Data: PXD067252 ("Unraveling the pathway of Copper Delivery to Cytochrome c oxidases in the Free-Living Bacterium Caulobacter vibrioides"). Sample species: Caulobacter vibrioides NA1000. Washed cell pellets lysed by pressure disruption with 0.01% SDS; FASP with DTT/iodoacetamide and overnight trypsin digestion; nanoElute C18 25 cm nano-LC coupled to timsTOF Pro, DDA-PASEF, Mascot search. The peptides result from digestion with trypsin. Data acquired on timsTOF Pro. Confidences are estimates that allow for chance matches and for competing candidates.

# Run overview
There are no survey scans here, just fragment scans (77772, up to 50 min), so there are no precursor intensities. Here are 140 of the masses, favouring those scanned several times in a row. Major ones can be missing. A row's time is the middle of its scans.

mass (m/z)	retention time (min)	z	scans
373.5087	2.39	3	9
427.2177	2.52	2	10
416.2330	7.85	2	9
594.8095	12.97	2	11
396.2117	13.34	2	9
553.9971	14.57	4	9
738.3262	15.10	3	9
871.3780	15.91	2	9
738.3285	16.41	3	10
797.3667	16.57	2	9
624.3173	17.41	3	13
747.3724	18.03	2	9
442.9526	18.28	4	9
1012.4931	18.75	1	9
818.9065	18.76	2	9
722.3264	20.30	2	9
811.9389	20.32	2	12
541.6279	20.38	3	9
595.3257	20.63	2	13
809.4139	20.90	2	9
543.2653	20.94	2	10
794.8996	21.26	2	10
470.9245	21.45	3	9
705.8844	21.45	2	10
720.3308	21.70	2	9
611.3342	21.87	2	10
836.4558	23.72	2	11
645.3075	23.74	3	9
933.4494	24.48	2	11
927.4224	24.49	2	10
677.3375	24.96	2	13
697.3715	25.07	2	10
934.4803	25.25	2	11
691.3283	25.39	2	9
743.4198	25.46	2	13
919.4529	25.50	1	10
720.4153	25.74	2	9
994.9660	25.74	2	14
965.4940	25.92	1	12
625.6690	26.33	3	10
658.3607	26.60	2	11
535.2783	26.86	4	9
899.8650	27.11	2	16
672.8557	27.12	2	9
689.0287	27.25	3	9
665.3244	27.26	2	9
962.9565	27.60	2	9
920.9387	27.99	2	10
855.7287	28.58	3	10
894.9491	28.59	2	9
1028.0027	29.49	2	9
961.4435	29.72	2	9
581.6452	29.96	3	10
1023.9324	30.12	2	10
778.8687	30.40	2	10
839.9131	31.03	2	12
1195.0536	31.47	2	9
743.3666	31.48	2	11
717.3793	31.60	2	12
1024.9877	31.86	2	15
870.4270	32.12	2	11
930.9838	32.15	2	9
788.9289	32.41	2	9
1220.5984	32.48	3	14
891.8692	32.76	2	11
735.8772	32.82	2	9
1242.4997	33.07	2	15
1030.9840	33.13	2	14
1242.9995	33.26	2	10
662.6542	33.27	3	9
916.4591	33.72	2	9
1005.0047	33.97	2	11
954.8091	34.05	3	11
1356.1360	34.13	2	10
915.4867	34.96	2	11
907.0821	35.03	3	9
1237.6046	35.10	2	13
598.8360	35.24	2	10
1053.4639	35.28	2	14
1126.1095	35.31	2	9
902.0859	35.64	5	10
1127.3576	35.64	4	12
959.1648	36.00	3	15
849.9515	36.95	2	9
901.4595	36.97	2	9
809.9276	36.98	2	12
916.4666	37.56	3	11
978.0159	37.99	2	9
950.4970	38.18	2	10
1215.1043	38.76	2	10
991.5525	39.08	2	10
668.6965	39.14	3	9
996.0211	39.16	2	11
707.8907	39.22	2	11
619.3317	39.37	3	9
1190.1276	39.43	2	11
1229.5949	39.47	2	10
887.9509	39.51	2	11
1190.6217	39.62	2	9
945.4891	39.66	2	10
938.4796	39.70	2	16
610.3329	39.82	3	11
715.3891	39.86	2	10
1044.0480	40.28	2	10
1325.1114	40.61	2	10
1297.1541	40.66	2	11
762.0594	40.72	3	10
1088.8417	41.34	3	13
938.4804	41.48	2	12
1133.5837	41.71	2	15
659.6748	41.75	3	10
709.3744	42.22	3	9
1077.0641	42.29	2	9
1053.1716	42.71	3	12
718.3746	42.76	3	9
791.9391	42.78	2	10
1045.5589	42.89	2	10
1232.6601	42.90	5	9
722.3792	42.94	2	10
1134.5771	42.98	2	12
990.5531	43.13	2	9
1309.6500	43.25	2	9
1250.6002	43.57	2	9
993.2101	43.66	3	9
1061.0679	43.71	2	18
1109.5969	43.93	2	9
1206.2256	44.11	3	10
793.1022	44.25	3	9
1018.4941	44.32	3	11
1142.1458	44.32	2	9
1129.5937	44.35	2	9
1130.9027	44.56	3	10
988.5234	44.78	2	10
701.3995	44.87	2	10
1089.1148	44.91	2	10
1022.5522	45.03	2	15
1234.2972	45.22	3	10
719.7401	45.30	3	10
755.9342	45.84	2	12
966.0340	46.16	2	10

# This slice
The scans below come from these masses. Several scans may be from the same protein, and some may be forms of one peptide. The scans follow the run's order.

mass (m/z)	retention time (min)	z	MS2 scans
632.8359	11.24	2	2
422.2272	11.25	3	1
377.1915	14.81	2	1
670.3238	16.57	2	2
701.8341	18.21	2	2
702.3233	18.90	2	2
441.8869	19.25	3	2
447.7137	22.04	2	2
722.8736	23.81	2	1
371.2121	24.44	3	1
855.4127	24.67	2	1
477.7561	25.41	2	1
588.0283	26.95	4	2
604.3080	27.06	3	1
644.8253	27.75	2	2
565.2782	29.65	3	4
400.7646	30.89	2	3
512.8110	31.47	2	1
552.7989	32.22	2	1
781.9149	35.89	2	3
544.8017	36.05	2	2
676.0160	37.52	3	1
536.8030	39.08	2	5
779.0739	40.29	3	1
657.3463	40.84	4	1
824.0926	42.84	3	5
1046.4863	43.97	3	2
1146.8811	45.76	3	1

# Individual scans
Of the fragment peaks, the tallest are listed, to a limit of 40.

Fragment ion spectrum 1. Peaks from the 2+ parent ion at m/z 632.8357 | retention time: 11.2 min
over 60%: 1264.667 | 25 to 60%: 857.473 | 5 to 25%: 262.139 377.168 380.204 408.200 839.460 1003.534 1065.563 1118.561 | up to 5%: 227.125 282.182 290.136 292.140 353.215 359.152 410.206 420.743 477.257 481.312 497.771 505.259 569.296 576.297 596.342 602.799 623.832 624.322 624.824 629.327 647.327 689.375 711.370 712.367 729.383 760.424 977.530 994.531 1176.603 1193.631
Marked peaks:
262.139: y2
377.168: y3
576.297: y5
857.473: y8
994.531: y9
497.771: y9^2+
1065.563: y10
1193.631: y11
408.200: b4
505.259: b5
689.375: b7
1003.534: b10
1118.561: b11
359.152: y3-H2O
629.327: y6-H2O
839.460: y8-H2O
1176.603: y11-NH3
380.204: a4
477.257: a5
623.832: prec-H2O^2+
624.322: prec-NH3^2+
1264.667: prec
282.182: int PLA
481.312: int PLAAK
596.342: int PLAAKD
Potential peptides:
- AQAHPLAAKDDK (prob. 99%)

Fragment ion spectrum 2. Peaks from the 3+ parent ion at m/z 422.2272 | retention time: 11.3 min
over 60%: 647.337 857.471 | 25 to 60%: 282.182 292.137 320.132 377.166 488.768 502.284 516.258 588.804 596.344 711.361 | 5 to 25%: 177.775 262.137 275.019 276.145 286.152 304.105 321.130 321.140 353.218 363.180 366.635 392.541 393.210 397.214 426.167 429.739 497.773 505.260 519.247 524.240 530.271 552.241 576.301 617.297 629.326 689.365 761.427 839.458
The same neutral mass as scan 1, at another charge and at about the same time. Shared peaks include scan 1's b5, b7, y2, y3, y5, y8 and y9^2+.
Marked peaks:
262.137: y2
377.166: y3
576.301: y5
647.337: y6
857.471: y8
497.773: y9^2+
505.260: b5
689.365: b7
629.326: y6-H2O
839.458: y8-H2O
488.768: y9-H2O^2+
588.804: y11-NH3^2+
282.182: int PLA
353.218: int PLAA
596.344: int PLAAKD
Potential peptides:
- AQAHPLAAKDDK (prob. 99%)

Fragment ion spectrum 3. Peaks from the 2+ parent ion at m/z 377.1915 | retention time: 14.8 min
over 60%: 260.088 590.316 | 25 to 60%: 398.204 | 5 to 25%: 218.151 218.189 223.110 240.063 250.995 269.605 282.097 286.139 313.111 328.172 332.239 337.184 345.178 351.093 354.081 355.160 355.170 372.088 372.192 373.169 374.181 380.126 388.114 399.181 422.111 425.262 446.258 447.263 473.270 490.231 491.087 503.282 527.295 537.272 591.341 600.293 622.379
Marked peaks:
218.151: y2
446.258: y4
503.282: y5
590.316: y6
223.110: a2
260.088: int SGD
286.139: int GDL
373.169: int SGDL
Potential peptides:
- YSGDLAK (prob. 99%)

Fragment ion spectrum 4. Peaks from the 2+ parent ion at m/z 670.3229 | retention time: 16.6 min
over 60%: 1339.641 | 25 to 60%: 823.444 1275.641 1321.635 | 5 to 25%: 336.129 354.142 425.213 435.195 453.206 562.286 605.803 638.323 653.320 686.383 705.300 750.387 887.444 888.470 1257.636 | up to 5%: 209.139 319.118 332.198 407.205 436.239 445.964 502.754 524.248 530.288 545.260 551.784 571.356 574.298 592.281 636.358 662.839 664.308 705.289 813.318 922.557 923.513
Marked peaks:
750.387: y6
887.444: y7
562.286: y9^2+
605.803: y10^2+
354.142: b3
453.206: b4
705.300: b6
571.356: y5-CH4SO
686.383: y6-CH4SO
823.444: y7-CH4SO
530.288: y9-CH4SO^2+
336.129: b3-H2O
435.195: b4-H2O
425.213: a4
638.323: prec-CH4SO^2+
1339.641: prec
Potential peptides:
- ESHVHDVM(ox)ITR (prob. 99%)

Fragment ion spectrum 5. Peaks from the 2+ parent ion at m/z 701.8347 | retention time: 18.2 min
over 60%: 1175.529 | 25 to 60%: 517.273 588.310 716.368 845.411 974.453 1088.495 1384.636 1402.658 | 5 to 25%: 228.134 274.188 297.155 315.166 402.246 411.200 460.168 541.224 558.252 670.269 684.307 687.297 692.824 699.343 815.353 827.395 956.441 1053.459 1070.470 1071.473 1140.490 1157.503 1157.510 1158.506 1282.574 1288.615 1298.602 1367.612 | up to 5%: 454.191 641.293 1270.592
Marked peaks:
274.188: y2
402.246: y3
517.273: y4
588.310: y5
716.368: y6
845.411: y7
974.453: y8
1088.495: y9
1175.529: y10
1288.615: y11
228.134: b2
315.166: b3
558.252: b5
687.297: b6
815.353: b7
699.343: y6-NH3
827.395: y7-H2O
956.441: y8-H2O
1071.473: y9-NH3
1157.510: y10-H2O
1158.506: y10-NH3
1270.592: y11-H2O
297.155: b3-H2O
411.200: b4-H2O
541.224: b5-NH3
670.269: b6-NH3
692.824: prec-H2O^2+
1402.658: prec
460.168: int SNEE
Potential peptides:
- NLSNEEQADQVR (prob. 99%)

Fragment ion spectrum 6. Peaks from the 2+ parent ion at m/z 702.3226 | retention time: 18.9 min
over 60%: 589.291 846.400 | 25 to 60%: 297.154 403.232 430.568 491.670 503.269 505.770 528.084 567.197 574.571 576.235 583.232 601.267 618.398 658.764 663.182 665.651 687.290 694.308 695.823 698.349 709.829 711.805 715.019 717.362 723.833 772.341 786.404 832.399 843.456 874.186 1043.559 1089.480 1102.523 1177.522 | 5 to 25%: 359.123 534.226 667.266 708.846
Against scan 5, the neutral mass is about 0.98 Da heavier. Shared peaks include that scan's b6. Shifted by that mass: that scan's y3 to 403.232, y5 to 589.291, y7 to 846.400, y9 to 1089.480.
Marked peaks:
403.232: y3
589.291: y5
717.362: y6
846.400: y7
1089.480: y9
687.290: b6
297.154: b3-H2O
Potential peptides:
- NLSNEEQADQ(deam)VR (prob. 70%)

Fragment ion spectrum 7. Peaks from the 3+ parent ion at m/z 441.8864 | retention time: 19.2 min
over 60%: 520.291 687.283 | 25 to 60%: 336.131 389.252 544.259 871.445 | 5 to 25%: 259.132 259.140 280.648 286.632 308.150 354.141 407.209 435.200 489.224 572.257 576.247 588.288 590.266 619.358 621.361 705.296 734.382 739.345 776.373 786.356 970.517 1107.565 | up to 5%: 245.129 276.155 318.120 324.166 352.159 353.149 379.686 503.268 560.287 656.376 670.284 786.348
Relative to scan 4, the neutral mass is about 15.99 Da lighter. Shared peaks include scan 4's b3 and b6. Shifted by that mass: scan 4's y6 to 734.382, y7 to 871.445.
Marked peaks:
389.252: y3
520.291: y4
619.358: y5
734.382: y6
871.445: y7
970.517: y8
1107.565: y9
354.141: b3
590.266: b5
705.296: b6
353.149: b6^2+
259.140: y2-NH3
503.268: y4-NH3
336.131: b3-H2O
435.200: b4-H2O
572.257: b5-H2O
286.632: b5-H2O^2+
687.283: b6-H2O
786.356: b7-H2O
324.166: int SHV
352.159: int VHD
Potential peptides:
- ESHVHDVMITR (prob. 99%)

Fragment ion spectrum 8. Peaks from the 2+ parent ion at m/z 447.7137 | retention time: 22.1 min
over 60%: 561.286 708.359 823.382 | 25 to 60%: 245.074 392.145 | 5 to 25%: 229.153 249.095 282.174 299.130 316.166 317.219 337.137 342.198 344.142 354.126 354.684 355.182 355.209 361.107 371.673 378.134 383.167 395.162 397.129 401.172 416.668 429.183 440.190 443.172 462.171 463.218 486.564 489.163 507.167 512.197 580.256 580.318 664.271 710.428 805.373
Marked peaks:
317.219: y3
561.286: y5
708.359: y6
354.684: y6^2+
823.382: y7
805.373: y7-H2O
378.134: int DFD
392.145: int FDE
Potential peptides:
- ADFDEVAK (prob. 98%)

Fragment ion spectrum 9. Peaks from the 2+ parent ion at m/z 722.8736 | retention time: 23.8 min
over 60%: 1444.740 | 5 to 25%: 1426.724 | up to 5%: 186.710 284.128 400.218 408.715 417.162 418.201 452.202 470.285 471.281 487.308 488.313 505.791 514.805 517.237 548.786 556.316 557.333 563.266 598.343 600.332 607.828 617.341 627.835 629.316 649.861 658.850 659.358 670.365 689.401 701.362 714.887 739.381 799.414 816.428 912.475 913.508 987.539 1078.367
Marked peaks:
487.308: y4
816.428: y7
408.715: y7^2+
514.805: y9^2+
607.828: y11^2+
417.162: b4
629.316: b6
470.285: y4-NH3
598.343: y5-H2O
670.365: y6-NH3
799.414: y7-NH3
912.475: y8-NH3
505.791: y9-H2O^2+
284.128: b3-H2O
1444.740: prec
Potential peptides:
- ETADVIEAEGVRR (prob. 90%)

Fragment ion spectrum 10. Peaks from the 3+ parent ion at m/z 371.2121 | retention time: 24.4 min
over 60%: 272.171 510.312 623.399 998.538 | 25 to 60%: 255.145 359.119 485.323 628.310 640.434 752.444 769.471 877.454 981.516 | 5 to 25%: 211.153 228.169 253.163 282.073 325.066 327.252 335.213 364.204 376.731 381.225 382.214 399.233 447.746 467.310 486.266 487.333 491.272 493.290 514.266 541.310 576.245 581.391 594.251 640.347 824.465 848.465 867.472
Marked peaks:
272.171: y2
640.434: y5
769.471: y6
998.538: y8
255.145: y2-NH3
510.312: y4-NH3
623.399: y5-NH3
752.444: y6-NH3
376.731: y6-NH3^2+
867.472: y7-NH3
981.516: y8-NH3
359.119: int NDE
381.225: int EIR-H2O
399.233: int EIR
Potential peptides:
- INDEIRVPR (prob. 95%)

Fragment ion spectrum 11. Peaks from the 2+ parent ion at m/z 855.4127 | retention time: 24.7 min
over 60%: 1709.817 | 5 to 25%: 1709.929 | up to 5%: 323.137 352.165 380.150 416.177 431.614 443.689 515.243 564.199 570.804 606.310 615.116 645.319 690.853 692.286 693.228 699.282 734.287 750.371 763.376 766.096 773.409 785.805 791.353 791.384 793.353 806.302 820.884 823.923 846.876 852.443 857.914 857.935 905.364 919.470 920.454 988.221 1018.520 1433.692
Marked peaks:
919.470: y8
1018.520: y9
1433.692: y13
564.199: b5
692.286: b6
791.353: b7
1709.817: prec
Potential peptides:
- FEGDDKVPASQLM(ox)TR (prob. 90%)

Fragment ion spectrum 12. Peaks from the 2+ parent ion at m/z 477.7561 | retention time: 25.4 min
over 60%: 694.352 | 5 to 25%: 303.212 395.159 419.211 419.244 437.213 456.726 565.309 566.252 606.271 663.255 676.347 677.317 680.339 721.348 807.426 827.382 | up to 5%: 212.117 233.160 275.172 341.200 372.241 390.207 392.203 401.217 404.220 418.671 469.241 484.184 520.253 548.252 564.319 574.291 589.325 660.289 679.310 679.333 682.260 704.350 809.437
Marked peaks:
275.172: y2
404.220: y3
679.333: y5
807.426: y6
680.339: b5
469.241: prec-NH3^2+
Potential peptides:
- FKFQEQK (prob. 90%)

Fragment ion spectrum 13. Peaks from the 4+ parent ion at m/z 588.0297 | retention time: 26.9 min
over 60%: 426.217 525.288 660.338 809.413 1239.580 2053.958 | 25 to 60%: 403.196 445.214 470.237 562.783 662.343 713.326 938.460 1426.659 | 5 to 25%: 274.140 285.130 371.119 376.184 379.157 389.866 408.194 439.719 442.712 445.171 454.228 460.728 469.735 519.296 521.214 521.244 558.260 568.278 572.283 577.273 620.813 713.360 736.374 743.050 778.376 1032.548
Marked peaks:
426.217: y4
525.288: y5
662.343: y6
809.413: y7
938.460: y8
469.735: y8^2+
562.783: y10^2+
1239.580: y11
713.326: y13^2+
660.338: b6
460.728: y8-H2O^2+
403.196: b7-H2O^2+
376.184: int VEF
Potential peptides:
- FEKPASYTGEDSVEFHVHGGR (prob. 90%)

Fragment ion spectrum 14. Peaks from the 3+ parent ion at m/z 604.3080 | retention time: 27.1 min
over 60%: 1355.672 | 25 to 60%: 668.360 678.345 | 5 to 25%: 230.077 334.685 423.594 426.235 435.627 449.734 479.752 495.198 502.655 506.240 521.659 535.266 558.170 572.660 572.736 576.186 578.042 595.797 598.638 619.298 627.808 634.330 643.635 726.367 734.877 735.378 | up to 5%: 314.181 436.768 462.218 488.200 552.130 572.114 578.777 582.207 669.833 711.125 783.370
Marked peaks:
668.360: y5
334.685: y5^2+
627.808: y11^2+
1355.672: y12
678.345: y12^2+
734.877: y13^2+
230.077: b2
783.370: b14^2+
619.298: y11-NH3^2+
669.833: y12-NH3^2+
726.367: b7-NH3
598.638: prec-NH3^3+
735.378: y13^2+ isotope
Potential peptides:
- DNLITVSEGVDHREAR (prob. 90%)

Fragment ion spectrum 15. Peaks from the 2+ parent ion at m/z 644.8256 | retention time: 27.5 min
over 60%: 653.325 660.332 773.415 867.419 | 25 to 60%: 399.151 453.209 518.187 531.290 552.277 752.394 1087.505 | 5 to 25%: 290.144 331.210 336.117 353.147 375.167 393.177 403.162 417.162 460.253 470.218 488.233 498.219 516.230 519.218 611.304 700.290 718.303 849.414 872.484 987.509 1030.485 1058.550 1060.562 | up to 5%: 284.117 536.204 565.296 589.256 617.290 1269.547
Against scan 9, the neutral mass is about 156.10 Da lighter. Shared peaks include scan 9's b4. Shifted by that mass: that scan's y4 to 331.210 (y3 here), y7 to 660.332 (y6 here).
Marked peaks:
331.210: y3
460.253: y4
531.290: y5
660.332: y6
773.415: y7
872.484: y8
987.509: y9
1058.550: y10
417.162: b4
516.230: b5
399.151: b4-H2O
498.219: b5-H2O
611.304: b6-H2O
488.233: a5
Potential peptides:
- ETADVIEAEGVR (prob. 99%)
Probably co-isolated: EAGYDVTVYDR (2+), giving y2 290.144, y3 453.209, y4 552.277, y5 653.325, y6 752.394, y7 867.419, y8 1030.485, y9 1087.505

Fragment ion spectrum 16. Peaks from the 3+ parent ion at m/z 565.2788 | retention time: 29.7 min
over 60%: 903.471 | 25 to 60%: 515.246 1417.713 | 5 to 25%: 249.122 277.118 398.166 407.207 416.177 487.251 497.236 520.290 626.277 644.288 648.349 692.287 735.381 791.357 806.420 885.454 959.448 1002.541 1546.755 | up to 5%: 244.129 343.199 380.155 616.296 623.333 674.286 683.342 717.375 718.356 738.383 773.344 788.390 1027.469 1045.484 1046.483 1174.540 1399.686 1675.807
Against scan 11, this peptide measures about 16.00 Da lighter. Recurring here: scan 11's b6 and b7. Moved by the same mass: that scan's y8 to 903.471, y9 to 1002.541, y13 to 1417.713.
Marked peaks:
407.207: y3
520.290: y4
648.349: y5
735.381: y6
806.420: y7
903.471: y8
1002.541: y9
623.333: y11^2+
1417.713: y13
1546.755: y14
277.118: b2
692.287: b6
791.357: b7
959.448: b9
1046.483: b10
1174.540: b11
717.375: y6-H2O
718.356: y6-NH3
885.454: y8-H2O
773.344: b7-H2O
249.122: a2
244.129: int DK
343.199: int DKV
416.177: int GDDK
Potential peptides:
- FEGDDKVPASQLMTR (prob. 99%)

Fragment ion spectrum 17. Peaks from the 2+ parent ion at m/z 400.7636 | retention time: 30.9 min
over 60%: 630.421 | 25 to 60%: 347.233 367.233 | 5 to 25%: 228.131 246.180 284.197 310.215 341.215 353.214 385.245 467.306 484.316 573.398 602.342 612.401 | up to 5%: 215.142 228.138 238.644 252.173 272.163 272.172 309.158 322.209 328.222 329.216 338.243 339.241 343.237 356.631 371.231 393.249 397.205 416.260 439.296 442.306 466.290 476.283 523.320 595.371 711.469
Marked peaks:
246.180: y2
347.233: y3
573.398: y5
630.421: y6
228.131: b3
341.215: b4
329.216: y3-H2O
442.306: y4-H2O
612.401: y6-H2O
711.469: y7-H2O
284.197: int GLI
310.215: int LIT-H2O
328.222: int LIT
385.245: int GLIT
Potential peptides:
- AVGLITVK (prob. 98%)

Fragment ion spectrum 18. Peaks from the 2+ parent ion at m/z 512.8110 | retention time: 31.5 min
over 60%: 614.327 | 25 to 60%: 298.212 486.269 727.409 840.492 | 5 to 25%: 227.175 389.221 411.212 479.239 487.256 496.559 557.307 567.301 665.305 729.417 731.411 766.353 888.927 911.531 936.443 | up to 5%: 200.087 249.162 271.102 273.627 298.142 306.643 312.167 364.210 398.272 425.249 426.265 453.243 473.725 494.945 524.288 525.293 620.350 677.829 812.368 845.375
Marked peaks:
389.221: y4
486.269: y5
557.307: y6
614.327: y7
727.409: y8
364.210: y8^2+
840.492: y9
911.531: y10
298.212: b3
227.175: int LI
Potential peptides:
- IALIGAPNAGK (prob. 99%)

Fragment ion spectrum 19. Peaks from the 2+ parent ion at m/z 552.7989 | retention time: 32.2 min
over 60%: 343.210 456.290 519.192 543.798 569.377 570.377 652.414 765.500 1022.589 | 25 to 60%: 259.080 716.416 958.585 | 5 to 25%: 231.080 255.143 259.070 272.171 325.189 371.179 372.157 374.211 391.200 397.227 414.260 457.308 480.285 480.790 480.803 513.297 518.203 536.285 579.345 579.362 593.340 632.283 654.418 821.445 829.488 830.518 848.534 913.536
Marked peaks:
272.171: y2
343.210: y3
456.290: y4
569.377: y5
716.416: y6
829.488: y7
255.143: y2-NH3
652.414: y6-CH4SO
765.500: y7-CH4SO
259.070: b2-NH3
325.189: b3-CH4SO
371.179: b3-H2O
372.157: b3-NH3
518.203: b4-H2O
519.192: b4-NH3
632.283: b5-NH3
543.798: prec-H2O^2+
374.211: int IM(ox)I
Potential peptides:
- QM(ox)IM(ox)ILAPR (prob. 99%)

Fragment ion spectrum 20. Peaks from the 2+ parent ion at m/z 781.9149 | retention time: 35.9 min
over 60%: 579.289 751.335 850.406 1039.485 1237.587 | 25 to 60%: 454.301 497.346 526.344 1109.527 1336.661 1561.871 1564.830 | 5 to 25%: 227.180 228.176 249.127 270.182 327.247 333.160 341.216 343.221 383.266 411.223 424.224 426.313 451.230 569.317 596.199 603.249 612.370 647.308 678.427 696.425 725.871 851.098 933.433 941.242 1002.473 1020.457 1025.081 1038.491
Marked peaks:
451.230: y3
579.289: y5
751.335: y7
850.406: y8
1038.491: y10
1109.527: y11
1237.587: y13
1336.661: y14
227.180: b2
383.266: b4
454.301: b5
612.370: b7
933.433: y9-H2O
1020.457: y10-H2O
270.182: int LVG
341.216: int LVGA
Potential peptides:
- LLVGAASTVGDAGFER (prob. 99%)

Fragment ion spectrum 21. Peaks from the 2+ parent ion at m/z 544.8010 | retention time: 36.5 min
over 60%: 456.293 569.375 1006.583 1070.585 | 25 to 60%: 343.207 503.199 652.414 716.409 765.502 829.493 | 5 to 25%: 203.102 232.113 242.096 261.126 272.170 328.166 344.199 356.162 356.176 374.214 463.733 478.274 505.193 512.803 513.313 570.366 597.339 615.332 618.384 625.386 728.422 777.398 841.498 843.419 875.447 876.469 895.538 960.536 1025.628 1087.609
Relative to scan 19, this peptide measures about 16.00 Da lighter. The peaks in common include that scan's y2, y3, y4, y5, y6 and y7.
Marked peaks:
272.170: y2
343.207: y3
456.293: y4
569.375: y5
716.409: y6
829.493: y7
960.536: y8
652.414: y6-CH4SO
242.096: b2-H2O
356.162: b3-NH3
503.199: b4-NH3
232.113: a2
512.803: prec-CH4SO^2+
261.126: int IM(ox)
Potential peptides:
- QMIM(ox)ILAPR (prob. 99%)
Probably co-isolated: YSPGKTETAPIALILHPHPK (4+), giving y4 478.274, y5 615.332, y6 728.422, y7 841.498, y9 1025.628

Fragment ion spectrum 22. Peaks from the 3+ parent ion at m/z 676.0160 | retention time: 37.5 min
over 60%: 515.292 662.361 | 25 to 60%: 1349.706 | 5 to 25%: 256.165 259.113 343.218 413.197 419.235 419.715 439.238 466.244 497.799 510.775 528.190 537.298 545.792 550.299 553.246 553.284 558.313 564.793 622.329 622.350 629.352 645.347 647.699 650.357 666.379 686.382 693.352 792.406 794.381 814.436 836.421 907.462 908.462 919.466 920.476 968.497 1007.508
Marked peaks:
515.292: y5
662.361: y6
919.466: y9
256.165: b3
650.357: b7
836.421: b9
907.462: b10
510.775: b11^2+
Potential peptides:
- AALASHVADALSGAEFPAATR (prob. 90%)

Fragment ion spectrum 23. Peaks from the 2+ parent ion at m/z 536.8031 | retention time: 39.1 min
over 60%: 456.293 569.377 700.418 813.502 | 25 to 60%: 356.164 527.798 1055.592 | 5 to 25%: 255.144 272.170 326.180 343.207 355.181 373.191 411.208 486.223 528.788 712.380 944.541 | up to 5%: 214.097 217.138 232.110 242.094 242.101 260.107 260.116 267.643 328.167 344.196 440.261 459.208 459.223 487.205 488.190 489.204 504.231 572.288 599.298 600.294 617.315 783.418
Compared with scan 21, this peptide measures about 16.00 Da lighter. Recurring here: scan 21's y2, y3, y4 and y5. Shifted by that mass: scan 21's y6 to 700.418, y7 to 813.502, y8 to 944.541.
Marked peaks:
272.170: y2
343.207: y3
456.293: y4
569.377: y5
700.418: y6
813.502: y7
944.541: y8
260.107: b2
373.191: b3
504.231: b4
617.315: b5
255.144: y2-NH3
326.180: y3-NH3
242.094: b2-H2O
355.181: b3-H2O
356.164: b3-NH3
486.223: b4-H2O
487.205: b4-NH3
599.298: b5-H2O
600.294: b5-NH3
783.418: b7-H2O
232.110: a2
527.798: prec-H2O^2+
Potential peptides:
- QMIMILAPR (prob. 99%)

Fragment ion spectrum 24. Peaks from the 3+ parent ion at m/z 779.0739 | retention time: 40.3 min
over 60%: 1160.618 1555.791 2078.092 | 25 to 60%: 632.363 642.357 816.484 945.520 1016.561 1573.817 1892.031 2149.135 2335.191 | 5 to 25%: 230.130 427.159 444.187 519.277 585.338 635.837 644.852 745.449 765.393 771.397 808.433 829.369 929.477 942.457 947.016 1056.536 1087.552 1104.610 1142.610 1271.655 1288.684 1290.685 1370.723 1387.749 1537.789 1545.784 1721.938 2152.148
Marked peaks:
585.338: y5
642.357: y6
771.397: y7
929.477: y9
1087.552: y11
1271.655: y13
1721.938: y17
1892.031: y19
2078.092: y21
2149.135: y22
444.187: b4
230.130: a2
Potential peptides:
- WAGEGLTVLHIAGTSAEGPEALR (prob. 90%)

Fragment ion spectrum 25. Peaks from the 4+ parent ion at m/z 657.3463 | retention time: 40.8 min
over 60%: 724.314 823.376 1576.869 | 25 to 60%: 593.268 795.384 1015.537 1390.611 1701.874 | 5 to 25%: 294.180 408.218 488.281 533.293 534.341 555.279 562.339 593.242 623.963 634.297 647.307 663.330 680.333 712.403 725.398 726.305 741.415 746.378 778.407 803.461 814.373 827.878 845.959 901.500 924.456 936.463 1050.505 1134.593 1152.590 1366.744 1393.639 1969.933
Marked peaks:
488.281: y4
803.461: y7
1015.537: y9
1152.590: y10
1366.744: y12
1576.869: y14
845.959: y15^2+
593.268: b5
724.314: b6
823.376: b7
936.463: b8
1050.505: b9
1134.593: y10-H2O
795.384: a7
562.339: int PLTIH
Potential peptides:
- RYESGMVINPLTIHPDTTLAEIR (prob. 90%)

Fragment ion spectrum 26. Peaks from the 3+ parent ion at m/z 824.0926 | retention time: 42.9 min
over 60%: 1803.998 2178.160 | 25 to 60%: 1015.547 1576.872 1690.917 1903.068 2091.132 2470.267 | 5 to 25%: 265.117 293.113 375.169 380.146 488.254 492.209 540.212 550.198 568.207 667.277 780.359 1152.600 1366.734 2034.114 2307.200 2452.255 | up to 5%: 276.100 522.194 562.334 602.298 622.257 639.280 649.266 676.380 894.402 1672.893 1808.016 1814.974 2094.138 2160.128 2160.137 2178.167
Relative to scan 25, the neutral mass is about 156.10 Da lighter. Recurring here: that scan's y9, y10, y12 and y14. Shifted by that mass: scan 25's b6 to 568.207 (b5 here), b7 to 667.277 (b6 here), b8 to 780.359 (b7 here), b9 to 894.402 (b8 here).
Marked peaks:
1015.547: y9
1152.600: y10
1366.734: y12
1576.872: y14
1690.917: y15
1803.998: y16
1903.068: y17
2034.114: y18
2091.132: y19
2178.160: y20
2307.200: y21
293.113: b2
380.146: b3
568.207: b5
667.277: b6
780.359: b7
894.402: b8
1672.893: y15-H2O
2160.137: y20-H2O
550.198: b5-H2O
649.266: b6-H2O
265.117: a2
540.212: a5
639.280: a6
2470.267: prec
276.100: int SGM
375.169: int SGMV
562.334: int PLTIH
Potential peptides:
- YESGMVINPLTIHPDTTLAEIR (prob. 99%)

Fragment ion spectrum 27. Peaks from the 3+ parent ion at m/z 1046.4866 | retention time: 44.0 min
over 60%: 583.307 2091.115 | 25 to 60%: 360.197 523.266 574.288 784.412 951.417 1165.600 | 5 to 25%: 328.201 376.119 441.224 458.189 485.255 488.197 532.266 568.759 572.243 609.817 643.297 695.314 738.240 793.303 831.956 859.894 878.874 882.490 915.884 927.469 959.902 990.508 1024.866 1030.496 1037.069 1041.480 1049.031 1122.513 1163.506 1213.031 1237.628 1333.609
Marked peaks:
360.197: y3
523.266: y4
882.490: y7
1165.600: y10
583.307: y10^2+
609.817: y11-H2O^2+
Potential peptides:
- AIAAGASTAM(ox)MGSMFAGTEEAPGEVFLYQGR (prob. 25%)
- AIAAGASTAMM(ox)GSMFAGTEEAPGEVFLYQGR (prob. 25%)
- AIAAGASTAMMGSM(ox)FAGTEEAPGEVFLYQGR (prob. 10%)
Too few site-determining ions to place the modification firmly.

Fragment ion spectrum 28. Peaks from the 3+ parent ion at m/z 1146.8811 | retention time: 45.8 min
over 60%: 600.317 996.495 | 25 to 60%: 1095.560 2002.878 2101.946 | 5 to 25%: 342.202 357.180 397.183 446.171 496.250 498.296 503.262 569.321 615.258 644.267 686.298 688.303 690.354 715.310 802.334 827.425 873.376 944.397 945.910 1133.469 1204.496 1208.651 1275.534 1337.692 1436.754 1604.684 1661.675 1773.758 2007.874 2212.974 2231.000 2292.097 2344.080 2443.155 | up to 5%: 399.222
Marked peaks:
503.262: y4
600.317: y5
996.495: y9
1095.560: y10
1208.651: y11
1337.692: y12
1436.754: y13
446.171: b4
644.267: b6
715.310: b7
802.334: b8
873.376: b9
1133.469: b11
1204.496: b12
1275.534: b13
1604.684: b16
1661.675: b17
2002.878: b20
2101.946: b21
2231.000: b22
2344.080: b23
2443.155: b24
2212.974: b22-H2O
342.202: int LDL
357.180: int PTAS
397.183: int PNAN
399.222: int GLDL
Potential peptides:
- QGEMPTASAMEAAEEAGLDLVEIVPNANPPVC(cam)K (prob. 98%)

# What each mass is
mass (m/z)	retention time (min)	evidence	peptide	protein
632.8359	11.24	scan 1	AQAHPLAAKDDK	guaB
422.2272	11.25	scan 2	AQAHPLAAKDDK	guaB
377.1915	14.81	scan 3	YSGDLAK	guaB
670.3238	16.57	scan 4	ESHVHDVM(ox)ITR	guaB
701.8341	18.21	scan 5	NLSNEEQADQVR	guaB
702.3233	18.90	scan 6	NLSNEEQADQ(deam)VR (uncertain)	guaB, if the peptide is right
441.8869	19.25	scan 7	ESHVHDVMITR	guaB
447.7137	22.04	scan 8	ADFDEVAK	infC
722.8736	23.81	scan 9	ETADVIEAEGVRR	mnmE
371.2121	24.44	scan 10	INDEIRVPR	infC
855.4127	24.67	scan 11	FEGDDKVPASQLM(ox)TR	guaB
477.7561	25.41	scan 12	FKFQEQK	infC
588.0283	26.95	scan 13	FEKPASYTGEDSVEFHVHGGR	mnmE
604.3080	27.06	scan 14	DNLITVSEGVDHREAR	guaB
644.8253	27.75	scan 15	ETADVIEAEGVR	mnmE
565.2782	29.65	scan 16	FEGDDKVPASQLMTR	guaB
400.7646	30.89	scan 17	AVGLITVK	guaB
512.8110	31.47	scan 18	IALIGAPNAGK	mnmE
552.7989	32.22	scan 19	QM(ox)IM(ox)ILAPR	infC
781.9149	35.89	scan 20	LLVGAASTVGDAGFER	guaB
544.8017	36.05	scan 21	QMIM(ox)ILAPR	infC
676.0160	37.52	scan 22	AALASHVADALSGAEFPAATR	mnmE
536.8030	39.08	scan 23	QMIMILAPR	infC
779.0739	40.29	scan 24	WAGEGLTVLHIAGTSAEGPEALR	mnmE
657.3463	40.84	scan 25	RYESGMVINPLTIHPDTTLAEIR	guaB
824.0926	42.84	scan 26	YESGMVINPLTIHPDTTLAEIR	guaB
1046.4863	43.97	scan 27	AIAAGASTAM(ox)MGSMFAGTEEAPGEVFLYQGR (only a guess)	guaB, if the peptide is right
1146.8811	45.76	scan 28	QGEMPTASAMEAAEEAGLDLVEIVPNANPPVC(cam)K	infC

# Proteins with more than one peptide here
- Scans 1, 2, 3, 4, 5, 7, 11, 14, 16, 17, 20, 25 and 26: 10 peptides of Inosine-5'-monophosphate dehydrogenase (guaB, A0A0H3C768). These scans cover residues 71-82, 86-108, 140-170, 190-197, 202-213, 216-231, 341-347 and 468-478 of its 487 residues. Scans 6 and 27 may belong here too.
- Scans 8, 10, 12, 19, 21, 23 and 28: 5 peptides of Translation initiation factor IF-3 (infC, B8H312). These scans cover residues 12-20, 31-63, 70-76, 147-154 and 165-173 of its 173 residues.
- Scans 9, 13, 15, 18, 22 and 24: 6 peptides of tRNA modification GTPase MnmE (mnmE, B8GW34). These scans cover residues 64-84, 215-225, 272-284 and 340-383 of its 446 residues.